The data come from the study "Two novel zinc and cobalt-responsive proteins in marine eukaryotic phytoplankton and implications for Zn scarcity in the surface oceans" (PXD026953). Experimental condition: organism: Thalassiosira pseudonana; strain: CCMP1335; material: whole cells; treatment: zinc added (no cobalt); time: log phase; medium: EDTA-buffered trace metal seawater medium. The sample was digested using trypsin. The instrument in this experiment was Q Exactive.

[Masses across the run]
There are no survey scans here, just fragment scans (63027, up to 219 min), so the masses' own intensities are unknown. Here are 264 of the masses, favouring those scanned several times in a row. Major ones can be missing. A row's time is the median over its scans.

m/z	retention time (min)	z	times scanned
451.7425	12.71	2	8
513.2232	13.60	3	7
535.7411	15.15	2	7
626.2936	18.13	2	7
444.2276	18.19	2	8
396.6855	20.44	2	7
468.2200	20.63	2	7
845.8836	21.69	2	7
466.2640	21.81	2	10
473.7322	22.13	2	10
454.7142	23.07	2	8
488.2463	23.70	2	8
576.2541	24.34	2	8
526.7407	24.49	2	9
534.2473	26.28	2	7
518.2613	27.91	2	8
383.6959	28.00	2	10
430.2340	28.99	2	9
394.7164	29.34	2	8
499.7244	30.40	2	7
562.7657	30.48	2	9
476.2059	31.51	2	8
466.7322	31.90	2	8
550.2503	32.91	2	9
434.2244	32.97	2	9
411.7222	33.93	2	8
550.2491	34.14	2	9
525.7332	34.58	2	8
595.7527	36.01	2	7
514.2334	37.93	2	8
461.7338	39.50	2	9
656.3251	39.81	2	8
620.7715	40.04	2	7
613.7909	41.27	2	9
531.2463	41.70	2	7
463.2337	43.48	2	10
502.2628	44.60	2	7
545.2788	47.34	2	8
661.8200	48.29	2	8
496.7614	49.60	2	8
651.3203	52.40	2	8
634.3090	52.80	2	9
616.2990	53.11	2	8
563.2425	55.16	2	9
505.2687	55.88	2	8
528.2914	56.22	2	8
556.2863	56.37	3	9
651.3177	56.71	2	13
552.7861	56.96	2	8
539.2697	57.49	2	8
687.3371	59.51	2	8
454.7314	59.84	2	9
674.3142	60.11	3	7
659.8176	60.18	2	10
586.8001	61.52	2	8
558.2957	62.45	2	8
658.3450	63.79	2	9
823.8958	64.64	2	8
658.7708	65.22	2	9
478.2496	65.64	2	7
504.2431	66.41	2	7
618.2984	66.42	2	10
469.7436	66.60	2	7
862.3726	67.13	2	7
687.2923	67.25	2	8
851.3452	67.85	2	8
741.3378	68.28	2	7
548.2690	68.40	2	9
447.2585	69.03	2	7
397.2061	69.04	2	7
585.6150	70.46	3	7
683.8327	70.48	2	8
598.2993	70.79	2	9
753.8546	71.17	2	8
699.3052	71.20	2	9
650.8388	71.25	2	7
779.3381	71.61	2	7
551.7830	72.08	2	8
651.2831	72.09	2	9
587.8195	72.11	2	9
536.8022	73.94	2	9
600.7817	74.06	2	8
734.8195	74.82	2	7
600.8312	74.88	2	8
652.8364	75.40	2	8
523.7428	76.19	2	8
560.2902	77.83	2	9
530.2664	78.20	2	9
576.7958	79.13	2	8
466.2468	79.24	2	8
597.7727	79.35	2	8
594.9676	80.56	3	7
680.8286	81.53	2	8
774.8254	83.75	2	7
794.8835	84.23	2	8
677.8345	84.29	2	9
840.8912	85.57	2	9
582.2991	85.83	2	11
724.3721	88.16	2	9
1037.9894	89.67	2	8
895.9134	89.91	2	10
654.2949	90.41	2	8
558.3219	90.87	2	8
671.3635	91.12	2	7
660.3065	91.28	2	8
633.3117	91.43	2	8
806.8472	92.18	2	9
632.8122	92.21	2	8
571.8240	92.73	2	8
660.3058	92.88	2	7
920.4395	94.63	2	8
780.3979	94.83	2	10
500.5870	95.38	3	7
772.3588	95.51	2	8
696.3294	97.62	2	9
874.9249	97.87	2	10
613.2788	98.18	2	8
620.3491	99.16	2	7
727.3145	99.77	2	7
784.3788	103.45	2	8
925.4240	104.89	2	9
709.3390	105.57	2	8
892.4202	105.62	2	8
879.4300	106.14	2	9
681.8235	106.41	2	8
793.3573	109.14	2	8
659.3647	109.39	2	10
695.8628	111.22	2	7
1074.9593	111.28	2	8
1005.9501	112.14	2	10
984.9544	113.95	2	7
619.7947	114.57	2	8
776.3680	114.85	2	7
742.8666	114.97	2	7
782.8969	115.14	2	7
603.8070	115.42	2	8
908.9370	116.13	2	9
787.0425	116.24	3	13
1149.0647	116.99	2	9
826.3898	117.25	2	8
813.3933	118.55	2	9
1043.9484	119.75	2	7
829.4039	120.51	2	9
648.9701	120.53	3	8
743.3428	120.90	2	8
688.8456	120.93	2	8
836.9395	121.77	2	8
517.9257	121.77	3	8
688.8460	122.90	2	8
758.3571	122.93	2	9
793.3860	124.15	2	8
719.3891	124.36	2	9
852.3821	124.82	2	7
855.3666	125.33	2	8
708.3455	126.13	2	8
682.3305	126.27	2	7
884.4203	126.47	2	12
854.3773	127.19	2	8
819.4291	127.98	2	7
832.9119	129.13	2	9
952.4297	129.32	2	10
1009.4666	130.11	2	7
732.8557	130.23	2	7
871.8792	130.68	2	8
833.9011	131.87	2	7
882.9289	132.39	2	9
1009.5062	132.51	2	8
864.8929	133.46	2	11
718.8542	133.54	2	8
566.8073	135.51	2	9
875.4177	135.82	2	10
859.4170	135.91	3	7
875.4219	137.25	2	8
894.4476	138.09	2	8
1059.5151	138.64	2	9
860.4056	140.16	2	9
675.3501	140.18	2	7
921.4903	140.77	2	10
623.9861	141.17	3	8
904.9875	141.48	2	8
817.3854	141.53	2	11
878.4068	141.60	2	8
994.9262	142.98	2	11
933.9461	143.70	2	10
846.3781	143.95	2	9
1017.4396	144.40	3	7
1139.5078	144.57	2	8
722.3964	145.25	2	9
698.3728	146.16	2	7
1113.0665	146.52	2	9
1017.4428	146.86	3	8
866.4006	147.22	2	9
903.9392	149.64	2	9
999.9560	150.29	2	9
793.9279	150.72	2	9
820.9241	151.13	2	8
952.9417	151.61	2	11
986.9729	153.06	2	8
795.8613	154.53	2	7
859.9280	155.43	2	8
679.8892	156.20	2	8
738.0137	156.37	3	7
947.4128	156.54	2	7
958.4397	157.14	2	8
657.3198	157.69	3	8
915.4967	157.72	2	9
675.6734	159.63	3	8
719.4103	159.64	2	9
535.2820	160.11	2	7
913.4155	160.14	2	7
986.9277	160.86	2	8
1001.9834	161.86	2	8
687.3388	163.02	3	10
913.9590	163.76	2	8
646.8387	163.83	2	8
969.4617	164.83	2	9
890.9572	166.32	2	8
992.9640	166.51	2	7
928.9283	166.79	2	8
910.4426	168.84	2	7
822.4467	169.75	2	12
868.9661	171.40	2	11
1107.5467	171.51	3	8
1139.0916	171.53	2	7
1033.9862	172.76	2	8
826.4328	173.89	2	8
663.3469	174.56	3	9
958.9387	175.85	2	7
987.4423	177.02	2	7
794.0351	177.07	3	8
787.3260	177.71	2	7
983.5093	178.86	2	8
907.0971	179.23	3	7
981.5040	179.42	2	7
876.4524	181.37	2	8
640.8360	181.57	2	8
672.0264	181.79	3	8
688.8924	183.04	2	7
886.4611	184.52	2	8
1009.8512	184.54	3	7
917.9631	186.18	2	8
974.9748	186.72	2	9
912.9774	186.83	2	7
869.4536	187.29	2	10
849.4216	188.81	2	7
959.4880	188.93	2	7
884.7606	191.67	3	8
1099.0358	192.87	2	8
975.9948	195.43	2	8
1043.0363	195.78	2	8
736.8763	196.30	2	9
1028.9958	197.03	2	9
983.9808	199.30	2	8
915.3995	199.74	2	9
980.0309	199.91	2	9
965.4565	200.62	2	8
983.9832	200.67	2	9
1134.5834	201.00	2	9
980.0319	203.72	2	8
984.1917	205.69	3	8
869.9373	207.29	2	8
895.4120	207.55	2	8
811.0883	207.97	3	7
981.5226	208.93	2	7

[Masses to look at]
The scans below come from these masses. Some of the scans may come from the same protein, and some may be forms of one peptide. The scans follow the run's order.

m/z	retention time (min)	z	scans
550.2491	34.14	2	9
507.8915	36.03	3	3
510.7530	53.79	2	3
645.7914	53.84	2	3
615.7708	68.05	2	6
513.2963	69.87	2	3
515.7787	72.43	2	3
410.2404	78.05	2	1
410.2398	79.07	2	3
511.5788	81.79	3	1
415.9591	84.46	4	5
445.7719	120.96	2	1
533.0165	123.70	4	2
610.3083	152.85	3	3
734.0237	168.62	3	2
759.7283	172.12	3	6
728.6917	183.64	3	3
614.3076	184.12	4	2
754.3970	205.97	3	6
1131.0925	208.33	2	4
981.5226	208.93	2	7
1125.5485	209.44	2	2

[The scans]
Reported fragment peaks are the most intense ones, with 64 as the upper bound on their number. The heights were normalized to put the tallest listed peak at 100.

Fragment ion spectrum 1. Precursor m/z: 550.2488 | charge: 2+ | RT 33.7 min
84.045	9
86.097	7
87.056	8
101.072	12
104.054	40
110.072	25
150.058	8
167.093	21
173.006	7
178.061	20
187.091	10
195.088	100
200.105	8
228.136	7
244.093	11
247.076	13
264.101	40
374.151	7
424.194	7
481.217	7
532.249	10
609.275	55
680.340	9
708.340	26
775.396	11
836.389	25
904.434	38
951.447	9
Peptide candidates:
1) HGQTGQVQNM (confident)
From: GS catalytic domain-containing protein (GLNN, B8CGK1, Thalassiosira pseudonana)
Identified fragments:
| m/z | ion |
|---|---|
| 195.088 | b2 |
| 609.275 | b6 |
| 264.101 | y2 |
| 104.054 | Imm-M |
| 708.340 | b7 |
| 110.072 | Imm-H |
| 167.093 | a2 |
| 247.076 | y2-NH3 |
| 101.072 | Imm-Q |
| 84.045 | Imm-Q-NH3 |
| 150.058 | y1 |
| 87.056 | Imm-N |
| 481.217 | b5 |
| 424.194 | b4 |
| 374.151 | y3-H2O |
| 228.136 | internal QV |

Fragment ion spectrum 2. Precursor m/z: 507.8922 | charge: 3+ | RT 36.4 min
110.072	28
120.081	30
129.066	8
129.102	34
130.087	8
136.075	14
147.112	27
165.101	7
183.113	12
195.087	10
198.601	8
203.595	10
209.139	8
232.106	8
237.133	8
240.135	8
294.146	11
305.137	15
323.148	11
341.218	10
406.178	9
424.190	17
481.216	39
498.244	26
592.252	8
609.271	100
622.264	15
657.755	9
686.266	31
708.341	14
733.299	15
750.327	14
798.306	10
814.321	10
Compared with scan 1, the neutral mass is about 422.17 Da heavier. Recurring here: that scan's b2, b4, b5, b6 and b7. Moved by the same mass: that scan's y2 to 686.266 (y5 here).
Peptide candidates:
1) HGQTGQVQNM[+15.9949]MM[+15.9949]K (tentative)
2) HGQTGQVQNMM[+15.9949]M[+15.9949]K (doubtful)
3) HGQTGQVQNM[+15.9949]M[+15.9949]MK (doubtful)
Localization is not certain.
From: GS catalytic domain-containing protein (GLNN, B8CGK1, Thalassiosira pseudonana)
Identified fragments for the first candidate:
| m/z | ion |
|---|---|
| 609.271 | b6 |
| 481.216 | b5 |
| 129.102 | y1-H2O |
| 686.266 | y5 |
| 110.072 | Imm-H |
| 147.112 | y1 |
| 424.190 | b4 |
| 622.264 | y5-CH4SO |
| 305.137 | b6^2 |
| 750.327 | y6-CH4SO |
| 708.341 | b7 |
| 294.146 | y2 |
| 323.148 | b3 |
| 195.087 | b2 |
| 203.595 | b4-H2O^2 |
| 814.321 | y6 |
| 406.178 | b4-H2O |
| 592.252 | b6-NH3 |
| 232.106 | b5-H2O^2 |
| 130.087 | y1-NH3 |

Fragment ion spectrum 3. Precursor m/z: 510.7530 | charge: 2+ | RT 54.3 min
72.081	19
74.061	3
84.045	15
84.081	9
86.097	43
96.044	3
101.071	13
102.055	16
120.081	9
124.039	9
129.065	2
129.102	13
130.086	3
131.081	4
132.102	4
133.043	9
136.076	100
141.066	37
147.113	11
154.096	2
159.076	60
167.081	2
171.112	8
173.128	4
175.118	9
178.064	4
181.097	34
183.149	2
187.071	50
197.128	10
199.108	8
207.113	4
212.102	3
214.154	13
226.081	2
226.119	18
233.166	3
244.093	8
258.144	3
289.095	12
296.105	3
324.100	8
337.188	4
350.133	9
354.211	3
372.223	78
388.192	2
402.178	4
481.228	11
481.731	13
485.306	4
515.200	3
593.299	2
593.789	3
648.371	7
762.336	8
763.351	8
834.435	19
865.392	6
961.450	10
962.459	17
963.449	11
Peptide candidates:
1) GEGEYIPQK (confident)
From: GS catalytic domain-containing protein (GLNN, B8CGK1, Thalassiosira pseudonana)
Identified fragments:
| m/z | ion |
|---|---|
| 136.076 | Imm-Y |
| 372.223 | y3 |
| 159.076 | a2 |
| 187.071 | b2 |
| 86.097 | Imm-L/I |
| 834.435 | y7 |
| 226.119 | internal PQ |
| 102.055 | Imm-E |
| 84.045 | Imm-E-H2O |
| 101.071 | Imm-Q |
| 129.102 | y1-H2O |
| 147.113 | y1 |
| 350.133 | internal GEY |
| 84.081 | Imm-K-NH3 |
| 244.093 | b3 |
| 648.371 | y5 |
| 485.306 | y4 |
| 130.086 | y1-NH3 |
| 258.144 | y2-NH3 |
| 354.211 | y3-H2O |
| 226.081 | b3-H2O |

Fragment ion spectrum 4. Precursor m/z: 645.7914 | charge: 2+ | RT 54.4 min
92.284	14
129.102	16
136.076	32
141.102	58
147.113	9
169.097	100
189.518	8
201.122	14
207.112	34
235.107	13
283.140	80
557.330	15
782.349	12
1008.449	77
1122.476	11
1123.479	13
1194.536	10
Peptide candidates:
1) PANPEFSSGPC[+57.0215]K (fairly confident)
From: Phosphoserine transaminase (THAPSDRAFT_3018, B8BW06, Thalassiosira pseudonana)
Identified fragments:
| m/z | ion |
|---|---|
| 169.097 | b2 |
| 283.140 | b3 |
| 1008.449 | y9 |
| 141.102 | a2 |
| 207.112 | internal FS-CO |
| 129.102 | y1-H2O |
| 235.107 | internal FS |
| 782.349 | y7 |
| 147.113 | y1 |

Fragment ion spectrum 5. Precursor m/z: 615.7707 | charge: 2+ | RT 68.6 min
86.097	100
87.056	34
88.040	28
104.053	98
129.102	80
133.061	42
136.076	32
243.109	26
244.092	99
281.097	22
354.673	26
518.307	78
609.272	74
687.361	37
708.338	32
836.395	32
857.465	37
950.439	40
Compared with scan 1, this peptide measures about 131.04 Da heavier. Shared peaks include that scan's b6 and b7. Moved by the same mass: that scan's y1 to 281.097 (y2 here).
Peptide candidates:
1) HGQTGQVQNMM (fairly confident)
From: GS catalytic domain-containing protein (GLNN, B8CGK1, Thalassiosira pseudonana)
Identified fragments:
| m/z | ion |
|---|---|
| 104.053 | Imm-M |
| 609.272 | b6 |
| 950.439 | b9 |
| 87.056 | Imm-N |
| 708.338 | b7 |
| 836.395 | b8 |
| 354.673 | b7^2 |
| 281.097 | y2 |

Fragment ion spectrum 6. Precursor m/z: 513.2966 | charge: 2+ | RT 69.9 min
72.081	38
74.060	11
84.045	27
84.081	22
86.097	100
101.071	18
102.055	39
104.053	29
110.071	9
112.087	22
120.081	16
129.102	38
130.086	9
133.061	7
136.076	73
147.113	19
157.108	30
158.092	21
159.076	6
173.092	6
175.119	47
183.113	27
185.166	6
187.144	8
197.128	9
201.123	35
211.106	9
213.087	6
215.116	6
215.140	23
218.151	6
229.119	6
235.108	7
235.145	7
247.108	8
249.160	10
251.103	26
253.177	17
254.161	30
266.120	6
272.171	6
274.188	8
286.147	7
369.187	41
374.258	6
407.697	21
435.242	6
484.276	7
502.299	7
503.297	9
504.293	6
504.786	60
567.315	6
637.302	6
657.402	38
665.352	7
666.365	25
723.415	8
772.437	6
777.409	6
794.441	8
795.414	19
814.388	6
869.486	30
Peptide candidates:
1) RPDLQLAGR (confident)
From: GS catalytic domain-containing protein (GLNN, B8CGK1, Thalassiosira pseudonana)
Identified fragments:
| m/z | ion |
|---|---|
| 86.097 | Imm-L/I |
| 504.786 | parent-NH3^2 |
| 175.119 | y1 |
| 369.187 | b3 |
| 657.402 | y6 |
| 869.486 | y8 |
| 254.161 | b2 |
| 157.108 | y1-H2O |
| 84.045 | Imm-Q-NH3 |
| 112.087 | Imm-R-NH3 |
| 158.092 | y1-NH3 |
| 101.071 | Imm-Q |
| 723.415 | b6 |
| 794.441 | b7 |
| 286.147 | y3-NH3 |
| 567.315 | internal PDLQL |
| 772.437 | y7 |
| 435.242 | y8^2 |
| 504.293 | parent-H2O^2 |
| 215.116 | y2-NH3 |

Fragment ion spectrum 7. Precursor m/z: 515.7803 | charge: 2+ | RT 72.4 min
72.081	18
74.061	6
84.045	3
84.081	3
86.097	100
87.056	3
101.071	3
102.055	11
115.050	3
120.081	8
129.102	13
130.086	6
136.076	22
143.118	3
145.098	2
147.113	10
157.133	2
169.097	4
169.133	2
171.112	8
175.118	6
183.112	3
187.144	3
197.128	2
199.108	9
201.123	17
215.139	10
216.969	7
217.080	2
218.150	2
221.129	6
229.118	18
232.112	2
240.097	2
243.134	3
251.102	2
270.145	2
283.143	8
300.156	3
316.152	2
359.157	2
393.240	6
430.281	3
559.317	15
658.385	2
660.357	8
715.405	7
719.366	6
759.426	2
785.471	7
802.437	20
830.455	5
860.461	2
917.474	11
Peptide candidates:
1) IDSGVEAIAR (confident)
From: GS catalytic domain-containing protein (GLNN, B8CGK1, Thalassiosira pseudonana)
Identified fragments:
| m/z | ion |
|---|---|
| 86.097 | Imm-L/I |
| 802.437 | y8 |
| 72.081 | Imm-V |
| 229.118 | b2 |
| 201.123 | a2 |
| 559.317 | y5 |
| 917.474 | y9 |
| 102.055 | Imm-E |
| 715.405 | y7 |
| 175.118 | y1 |
| 84.045 | Imm-E-H2O |
| 300.156 | internal VEA |
| 430.281 | y4 |
| 658.385 | y6 |
| 316.152 | b3 |
| 359.157 | internal DSGV |
Probably co-isolated: TPAVAELEAK (2+), giving y1 147.113, b2 199.108, y2 218.150, b3 270.145, y6 660.357, y7 759.426, y8 830.455

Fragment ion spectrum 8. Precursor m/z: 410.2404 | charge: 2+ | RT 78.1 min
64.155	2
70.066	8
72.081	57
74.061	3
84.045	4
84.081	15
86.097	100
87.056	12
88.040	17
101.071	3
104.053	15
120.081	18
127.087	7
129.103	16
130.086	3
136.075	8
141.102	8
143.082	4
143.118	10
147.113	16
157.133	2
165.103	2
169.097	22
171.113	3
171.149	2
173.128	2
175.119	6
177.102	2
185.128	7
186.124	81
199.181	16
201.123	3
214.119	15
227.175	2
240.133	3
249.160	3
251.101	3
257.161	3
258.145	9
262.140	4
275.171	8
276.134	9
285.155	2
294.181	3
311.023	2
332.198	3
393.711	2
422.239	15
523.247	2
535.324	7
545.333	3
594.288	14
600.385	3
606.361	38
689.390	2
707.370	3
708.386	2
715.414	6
Peptide candidates:
1) NVALFQK (confident)
From: GS catalytic domain-containing protein (GLNN, B8CGK1, Thalassiosira pseudonana)
Identified fragments:
| m/z | ion |
|---|---|
| 86.097 | Imm-L/I |
| 186.124 | a2 |
| 72.081 | Imm-V |
| 606.361 | y5 |
| 120.081 | Imm-F |
| 129.103 | y1-H2O |
| 147.113 | y1 |
| 214.119 | b2 |
| 422.239 | y3 |
| 84.081 | Imm-K-NH3 |
| 87.056 | a1 |
| 143.118 | internal VA-CO |
| 276.134 | internal FQ |
| 258.145 | y2-NH3 |
| 275.171 | y2 |
| 535.324 | y4 |
| 185.128 | internal AL |
| 84.045 | Imm-Q-NH3 |
| 171.113 | internal VA |
| 130.086 | y1-NH3 |
| 257.161 | a3 |
| 332.198 | internal ALF |
| 101.071 | Imm-Q |
| 157.133 | internal AL-CO |
| 285.155 | b3 |

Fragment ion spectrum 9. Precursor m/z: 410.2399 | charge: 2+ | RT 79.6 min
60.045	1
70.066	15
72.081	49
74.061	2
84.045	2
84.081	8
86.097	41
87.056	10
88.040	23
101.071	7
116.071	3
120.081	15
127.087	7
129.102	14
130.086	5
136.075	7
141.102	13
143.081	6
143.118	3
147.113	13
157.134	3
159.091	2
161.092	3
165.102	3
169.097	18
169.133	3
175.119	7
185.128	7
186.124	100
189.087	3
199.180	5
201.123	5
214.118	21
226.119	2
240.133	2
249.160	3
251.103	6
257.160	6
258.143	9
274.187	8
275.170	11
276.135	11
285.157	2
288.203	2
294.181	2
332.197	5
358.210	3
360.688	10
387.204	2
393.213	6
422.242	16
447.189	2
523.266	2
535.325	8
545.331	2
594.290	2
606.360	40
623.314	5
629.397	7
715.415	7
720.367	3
The same precursor as scan 8, but 2 min later. Shared peaks include that scan's b2, b3, y1, y2, y3, y4 and y5.
Peptide candidates:
1) NVALFQK (confident)
From: GS catalytic domain-containing protein (GLNN, B8CGK1, Thalassiosira pseudonana)
Identified fragments:
| m/z | ion |
|---|---|
| 186.124 | a2 |
| 72.081 | Imm-V |
| 86.097 | Imm-L/I |
| 606.360 | y5 |
| 214.118 | b2 |
| 422.242 | y3 |
| 120.081 | Imm-F |
| 129.102 | y1-H2O |
| 147.113 | y1 |
| 276.135 | internal FQ |
| 275.170 | y2 |
| 87.056 | a1 |
| 258.143 | y2-NH3 |
| 535.325 | y4 |
| 84.081 | Imm-K-NH3 |
| 185.128 | internal AL |
| 101.071 | Imm-Q |
| 257.160 | a3 |
| 130.086 | y1-NH3 |
| 332.197 | internal ALF |
| 157.134 | internal AL-CO |
| 84.045 | Imm-Q-NH3 |
| 285.157 | b3 |

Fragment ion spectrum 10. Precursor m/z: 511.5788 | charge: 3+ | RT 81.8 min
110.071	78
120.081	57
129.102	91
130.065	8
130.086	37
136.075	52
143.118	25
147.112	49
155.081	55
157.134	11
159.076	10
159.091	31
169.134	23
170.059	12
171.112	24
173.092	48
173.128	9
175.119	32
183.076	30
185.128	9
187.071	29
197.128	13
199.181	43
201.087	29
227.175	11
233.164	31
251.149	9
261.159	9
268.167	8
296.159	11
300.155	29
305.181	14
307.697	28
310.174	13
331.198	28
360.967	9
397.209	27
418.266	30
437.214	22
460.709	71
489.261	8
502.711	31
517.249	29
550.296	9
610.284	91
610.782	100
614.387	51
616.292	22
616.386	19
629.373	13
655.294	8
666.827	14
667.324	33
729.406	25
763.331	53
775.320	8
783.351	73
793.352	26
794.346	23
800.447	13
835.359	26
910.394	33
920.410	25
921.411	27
Peptide candidates:
1) EALGEIHGAEESYK (confident)
From: GS catalytic domain-containing protein (GLNN, B8CGK1, Thalassiosira pseudonana)
Identified fragments:
| m/z | ion |
|---|---|
| 610.782 | y11^2 M+1 |
| 129.102 | y1-H2O |
| 610.284 | y11^2 |
| 110.071 | Imm-H |
| 783.351 | y7 |
| 460.709 | y8^2 |
| 136.075 | Imm-Y |
| 147.112 | y1 |
| 173.092 | a2 |
| 130.086 | y1-NH3 |
| 183.076 | b2-H2O |
| 300.155 | internal LGE |
| 201.087 | b2 |
| 517.249 | y9^2 |
| 397.209 | y3 |
| 921.411 | y8 M+1 |
| 920.410 | y8 |
| 437.214 | internal GEIH |
| 666.827 | y12^2 |
| 310.174 | y2 |
| 296.159 | b3-H2O |
| 655.294 | y5 |
Probably co-isolated: VDKDGTIADPVLGTK (3+), giving y3 305.181, y4 418.266, y6 614.387, b6 616.292, y8 800.447

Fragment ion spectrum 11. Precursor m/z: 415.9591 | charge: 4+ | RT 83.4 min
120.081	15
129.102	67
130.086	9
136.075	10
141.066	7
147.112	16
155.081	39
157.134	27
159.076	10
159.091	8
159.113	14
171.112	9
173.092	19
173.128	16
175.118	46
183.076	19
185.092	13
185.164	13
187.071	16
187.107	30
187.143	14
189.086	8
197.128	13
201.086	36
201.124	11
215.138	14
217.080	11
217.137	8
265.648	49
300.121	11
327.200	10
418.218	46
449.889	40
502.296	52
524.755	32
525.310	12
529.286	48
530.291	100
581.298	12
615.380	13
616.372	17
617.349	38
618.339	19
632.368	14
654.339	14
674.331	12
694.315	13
Against scan 10, this peptide measures about 128.09 Da heavier. Shared peaks include scan 10's b2 and y1. Moved by the same mass, divided by the ion's charge: that scan's y8^2 to 524.755 (y9^2 here), y9^2 to 581.298 (y10^2 here), y11^2 to 674.331 (y12^2 here).
Peptide candidates:
1) EALGEIHGAEESYKK (confident)
From: GS catalytic domain-containing protein (GLNN, B8CGK1, Thalassiosira pseudonana)
Identified fragments:
| m/z | ion |
|---|---|
| 129.102 | y1-H2O |
| 449.889 | y12^3 |
| 201.086 | b2 |
| 524.755 | y9^2 |
| 173.092 | a2 |
| 183.076 | b2-H2O |
| 147.112 | y1 |
| 654.339 | y5 |
| 581.298 | y10^2 |
| 674.331 | y12^2 |
| 136.075 | Imm-Y |
| 130.086 | y1-NH3 |

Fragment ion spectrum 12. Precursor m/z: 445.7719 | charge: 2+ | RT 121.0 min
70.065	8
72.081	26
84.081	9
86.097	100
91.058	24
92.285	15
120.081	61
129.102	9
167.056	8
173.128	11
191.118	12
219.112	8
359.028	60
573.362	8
Peptide candidates:
1) AFVALLEK (fairly confident)
From: Phosphoserine transaminase (THAPSDRAFT_3018, B8BW06, Thalassiosira pseudonana)
Identified fragments:
| m/z | ion |
|---|---|
| 86.097 | Imm-L/I |
| 120.081 | Imm-F |
| 72.081 | Imm-V |
| 191.118 | a2 |
| 84.081 | Imm-K-NH3 |
| 129.102 | y1-H2O |
| 219.112 | b2 |
| 573.362 | y5 |

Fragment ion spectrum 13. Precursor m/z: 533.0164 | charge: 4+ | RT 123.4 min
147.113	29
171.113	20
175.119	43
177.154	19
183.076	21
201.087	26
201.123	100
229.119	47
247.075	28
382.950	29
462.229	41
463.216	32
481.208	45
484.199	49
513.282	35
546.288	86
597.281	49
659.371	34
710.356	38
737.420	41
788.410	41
Peptide candidates:
1) HGM[+15.9949]AALLQEKPFNDVNGSGK (fairly confident)
From: GS catalytic domain-containing protein (GLNN, B8CGK1, Thalassiosira pseudonana)
Identified fragments:
| m/z | ion |
|---|---|
| 484.199 | b5 |
| 597.281 | b6 |
| 462.229 | y5 |
| 710.356 | b7 |
| 147.113 | y1 |

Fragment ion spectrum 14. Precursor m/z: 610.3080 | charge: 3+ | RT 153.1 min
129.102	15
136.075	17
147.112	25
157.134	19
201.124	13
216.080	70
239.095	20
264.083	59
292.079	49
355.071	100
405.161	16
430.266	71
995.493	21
Peptide candidates:
1) C[+57.0215]MIDM[+15.9949]IQQHIIPSVK (fairly confident)
From: GS catalytic domain-containing protein (GLNN, B8CGK1, Thalassiosira pseudonana)
Identified fragments:
| m/z | ion |
|---|---|
| 430.266 | y4 |
| 264.083 | a2 |
| 292.079 | b2 |
| 147.112 | y1 |
| 405.161 | b3 |
| 129.102 | y1-H2O |

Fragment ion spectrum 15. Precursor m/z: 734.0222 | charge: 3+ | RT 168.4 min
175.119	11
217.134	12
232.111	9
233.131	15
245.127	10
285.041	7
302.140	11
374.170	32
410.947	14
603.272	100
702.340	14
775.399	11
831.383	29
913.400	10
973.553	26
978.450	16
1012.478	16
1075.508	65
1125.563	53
Peptide candidates:
1) M[+15.9949]LDLGTHEVLPFEVPSEDR (fairly confident)
From: GS catalytic domain-containing protein (GLNN, B8CGK1, Thalassiosira pseudonana)
Identified fragments:
| m/z | ion |
|---|---|
| 603.272 | y5 |
| 1075.508 | y9 |
| 1125.563 | b10 |
| 374.170 | internal PFE |
| 831.383 | y7 |
| 978.450 | y8 |
| 1012.478 | b9 |
| 233.131 | a2 |
| 702.340 | y6 |
| 217.134 | internal PF-CO |
| 175.119 | y1 |
| 302.140 | y5^2 |
| 913.400 | b8 |
| 245.127 | internal PF |

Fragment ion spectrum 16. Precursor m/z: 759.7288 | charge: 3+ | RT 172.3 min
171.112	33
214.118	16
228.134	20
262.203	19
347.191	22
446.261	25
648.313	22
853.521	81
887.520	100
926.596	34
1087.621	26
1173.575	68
Peptide candidates:
1) AVGSSQNVSM[+15.9949]VNTVLNTIVAEK (fairly confident)
From: GS catalytic domain-containing protein (GLNN, B8CGK1, Thalassiosira pseudonana)
Identified fragments:
| m/z | ion |
|---|---|
| 887.520 | y8 |
| 171.112 | b2 |
| 446.261 | y4 |
| 347.191 | y3 |
| 228.134 | b3 |
| 214.118 | internal NV |

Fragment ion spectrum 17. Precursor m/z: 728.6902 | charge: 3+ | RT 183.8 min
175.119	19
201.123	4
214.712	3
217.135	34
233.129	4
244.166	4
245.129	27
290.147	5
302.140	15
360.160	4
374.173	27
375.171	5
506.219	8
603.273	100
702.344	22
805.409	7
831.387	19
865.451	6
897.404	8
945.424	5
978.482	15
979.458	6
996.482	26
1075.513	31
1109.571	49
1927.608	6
Relative to scan 15, the neutral mass is about 16.00 Da lighter. The peaks in common include scan 15's y1, y5, y5^2, y6, y7 and y9. Shifted by that mass: that scan's b8 to 897.404, b9 to 996.482, b10 to 1109.571.
Peptide candidates:
1) MLDLGTHEVLPFEVPSEDR (confident)
From: GS catalytic domain-containing protein (GLNN, B8CGK1, Thalassiosira pseudonana)
Identified fragments:
| m/z | ion |
|---|---|
| 603.273 | y5 |
| 1109.571 | b10 |
| 217.135 | a2 |
| 1075.513 | y9 |
| 374.173 | internal PFE |
| 245.129 | b2 |
| 996.482 | b9 |
| 702.344 | y6 |
| 175.119 | y1 |
| 831.387 | y7 |
| 302.140 | y5^2 |
| 978.482 | b9-H2O |
| 506.219 | y4 |
| 897.404 | b8 |
| 290.147 | y2 |
| 360.160 | b3 |

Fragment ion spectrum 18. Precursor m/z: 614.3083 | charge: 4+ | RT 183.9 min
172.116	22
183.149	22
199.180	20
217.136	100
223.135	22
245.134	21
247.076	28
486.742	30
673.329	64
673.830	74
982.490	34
Peptide candidates:
1) MLDLGTHEVLPFEVPSEDRNR (tentative)
From: GS catalytic domain-containing protein (GLNN, B8CGK1, Thalassiosira pseudonana), if the peptide is right
Identified fragments:
| m/z | ion |
|---|---|
| 217.136 | a2 |
| 673.830 | y11^2 M+1 |
| 673.329 | y11^2 |
| 982.490 | y17-H2O^2 |
| 486.742 | y8^2 |
| 223.135 | y3^2 |
| 245.134 | b2 |

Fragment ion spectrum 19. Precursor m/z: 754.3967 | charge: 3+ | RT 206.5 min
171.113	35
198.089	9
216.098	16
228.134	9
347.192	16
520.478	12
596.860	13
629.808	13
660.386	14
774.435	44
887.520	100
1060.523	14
Relative to scan 16, this peptide measures about 16.00 Da lighter. Recurring here: scan 16's b2, b3, y3 and y8.
Peptide candidates:
1) AVGSSQNVSMVNTVLNTIVAEK (fairly confident)
From: GS catalytic domain-containing protein (GLNN, B8CGK1, Thalassiosira pseudonana)
Identified fragments:
| m/z | ion |
|---|---|
| 887.520 | y8 |
| 774.435 | y7 |
| 171.113 | b2 |
| 347.192 | y3 |
| 216.098 | internal SQ |
| 660.386 | y6 |
| 228.134 | b3 |
| 198.089 | internal SQ-H2O |

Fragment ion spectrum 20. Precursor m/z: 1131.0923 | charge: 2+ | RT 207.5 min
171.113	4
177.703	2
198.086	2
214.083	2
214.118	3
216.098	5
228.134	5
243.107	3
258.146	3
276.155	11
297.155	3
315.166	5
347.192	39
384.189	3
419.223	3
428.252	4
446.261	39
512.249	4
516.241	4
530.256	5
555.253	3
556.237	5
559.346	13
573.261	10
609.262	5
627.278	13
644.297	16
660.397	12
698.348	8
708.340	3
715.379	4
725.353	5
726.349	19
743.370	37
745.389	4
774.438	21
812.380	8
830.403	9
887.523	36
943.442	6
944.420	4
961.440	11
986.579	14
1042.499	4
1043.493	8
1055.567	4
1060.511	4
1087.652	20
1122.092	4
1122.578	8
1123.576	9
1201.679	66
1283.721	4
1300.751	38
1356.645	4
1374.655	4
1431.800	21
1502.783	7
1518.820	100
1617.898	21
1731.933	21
Same neutral mass as scan 19, in a different charge state. Recurring here: scan 19's b2, b3, y3, y6, y7 and y8.
Peptide candidates:
1) AVGSSQNVSMVNTVLNTIVAEK (confident)
From: GS catalytic domain-containing protein (GLNN, B8CGK1, Thalassiosira pseudonana)
Identified fragments:
| m/z | ion |
|---|---|
| 1518.820 | y14 |
| 1201.679 | y11 |
| 347.192 | y3 |
| 446.261 | y4 |
| 1300.751 | y12 |
| 743.370 | b8 |
| 887.523 | y8 |
| 1617.898 | y15 |
| 1731.933 | y16 |
| 1431.800 | y13 |
| 774.438 | y7 |
| 726.349 | b8-NH3 |
| 644.297 | b7 |
| 986.579 | y9 |
| 627.278 | b7-NH3 |
| 559.346 | y5 |
| 660.397 | y6 |
| 276.155 | y2 |
| 961.440 | b10 |
| 830.403 | b9 |
| 1043.493 | b11-NH3 |
| 1122.578 | parent-NH3^2 |
| 943.442 | b10-H2O |
| 216.098 | internal SQ |
| 725.353 | b8-H2O |
| 228.134 | b3 |
| 530.256 | b6 |
| 315.166 | b4 |
| 1060.511 | b11 |
| 1042.499 | b11-H2O |
| 1122.092 | parent-H2O^2 |
| 512.249 | b6-H2O |
| 1374.655 | b14 |
| 944.420 | b10-NH3 |
| 1356.645 | b14-H2O |
| 171.113 | b2 |
| 715.379 | a8 |
| 1283.721 | y12-NH3 |
| 428.252 | y4-H2O |
| 243.107 | internal QN |
| 258.146 | y2-H2O |
| 384.189 | b5-H2O |
| 297.155 | b4-H2O |
| 214.118 | internal NV |
| 198.086 | internal SQ-H2O |

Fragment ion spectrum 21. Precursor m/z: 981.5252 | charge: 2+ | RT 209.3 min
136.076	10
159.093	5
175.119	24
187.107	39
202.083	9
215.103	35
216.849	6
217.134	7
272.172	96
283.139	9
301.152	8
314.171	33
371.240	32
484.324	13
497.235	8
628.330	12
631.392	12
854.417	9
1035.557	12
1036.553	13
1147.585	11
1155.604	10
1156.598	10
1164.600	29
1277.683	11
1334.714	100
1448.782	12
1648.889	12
Peptide candidates:
1) DVVSNIGLEQEFFLVPR (fairly confident)
From: GS catalytic domain-containing protein (GLNN, B8CGK1, Thalassiosira pseudonana)
Identified fragments:
| m/z | ion |
|---|---|
| 1334.714 | y11 |
| 272.172 | y2 |
| 187.107 | a2 |
| 215.103 | b2 |
| 314.171 | b3 |
| 371.240 | y3 |
| 1164.600 | y9 |
| 175.119 | y1 |
| 484.324 | y4 |
| 1036.553 | y8 M+1 |
| 628.330 | b6 |
| 1035.557 | y8 |
| 631.392 | y5 |
| 1147.585 | y9-NH3 |
| 1277.683 | y10 |
| 283.139 | internal VSN-H2O |
| 202.083 | internal SN |
| 497.235 | b5-H2O |
| 301.152 | internal VSN |

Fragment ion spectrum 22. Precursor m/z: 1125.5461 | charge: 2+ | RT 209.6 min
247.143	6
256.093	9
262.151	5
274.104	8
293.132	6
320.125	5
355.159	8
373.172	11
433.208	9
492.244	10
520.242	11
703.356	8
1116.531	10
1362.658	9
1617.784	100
Peptide candidates:
1) GDTVFIPSAFVSYYGAALDEK (fairly confident)
From: GS catalytic domain-containing protein (GLNN, B8CGK1, Thalassiosira pseudonana)
Identified fragments:
| m/z | ion |
|---|---|
| 1617.784 | y15 |
| 373.172 | b4 |
| 520.242 | b5 |
| 1116.531 | y10 |
| 492.244 | a5 |
| 1362.658 | y12 |
| 256.093 | b3-H2O |
| 355.159 | b4-H2O |
| 703.356 | y7 |
| 274.104 | b3 |
| 247.143 | internal VF |

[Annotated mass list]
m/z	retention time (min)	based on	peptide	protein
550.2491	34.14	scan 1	HGQTGQVQNM	GLNN
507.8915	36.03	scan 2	HGQTGQVQNM[+15.9949]MM[+15.9949]K (site uncertain)	GLNN
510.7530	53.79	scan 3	GEGEYIPQK	GLNN
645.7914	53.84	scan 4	PANPEFSSGPC[+57.0215]K	Phosphoserine transaminase (B8BW06)
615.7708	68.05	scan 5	HGQTGQVQNMM	GLNN
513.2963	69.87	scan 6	RPDLQLAGR	GLNN
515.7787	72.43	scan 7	IDSGVEAIAR	GLNN
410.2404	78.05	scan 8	NVALFQK	GLNN
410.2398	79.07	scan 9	NVALFQK	GLNN
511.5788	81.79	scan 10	EALGEIHGAEESYK	GLNN
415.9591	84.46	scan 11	EALGEIHGAEESYKK	GLNN
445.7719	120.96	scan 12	AFVALLEK	Phosphoserine transaminase (B8BW06)
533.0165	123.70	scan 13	HGM[+15.9949]AALLQEKPFNDVNGSGK	GLNN
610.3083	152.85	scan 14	C[+57.0215]MIDM[+15.9949]IQQHIIPSVK	GLNN
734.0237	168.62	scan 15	M[+15.9949]LDLGTHEVLPFEVPSEDR	GLNN
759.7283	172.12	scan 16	AVGSSQNVSM[+15.9949]VNTVLNTIVAEK	GLNN
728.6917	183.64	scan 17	MLDLGTHEVLPFEVPSEDR	GLNN
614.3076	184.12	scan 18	MLDLGTHEVLPFEVPSEDRNR (uncertain)	GLNN, if the peptide is right
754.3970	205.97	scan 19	AVGSSQNVSMVNTVLNTIVAEK	GLNN
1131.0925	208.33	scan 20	AVGSSQNVSMVNTVLNTIVAEK	GLNN
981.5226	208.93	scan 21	DVVSNIGLEQEFFLVPR	GLNN
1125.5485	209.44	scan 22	GDTVFIPSAFVSYYGAALDEK	GLNN

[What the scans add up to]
- Scans 1, 2, 3, 5, 6, 7, 8, 9, 10, 11, 13, 14, 15, 16, 17, 19, 20, 21 and 22: 15 peptides of GS catalytic domain-containing protein (GLNN, B8CGK1, Thalassiosira pseudonana). These scans cover residues 8-20, 74-94, 123-139, 145-153, 240-259, 350-358, 360-378, 395-416, 467-476, 482-488, 518-532 and 551-565 of its 624 residues. Scan 18 may belong here too.
- Scans 4 and 12: 2 peptides of Phosphoserine transaminase (THAPSDRAFT_3018, B8BW06, Thalassiosira pseudonana). These scans cover residues 65-76 and 381-388 of its 514 residues.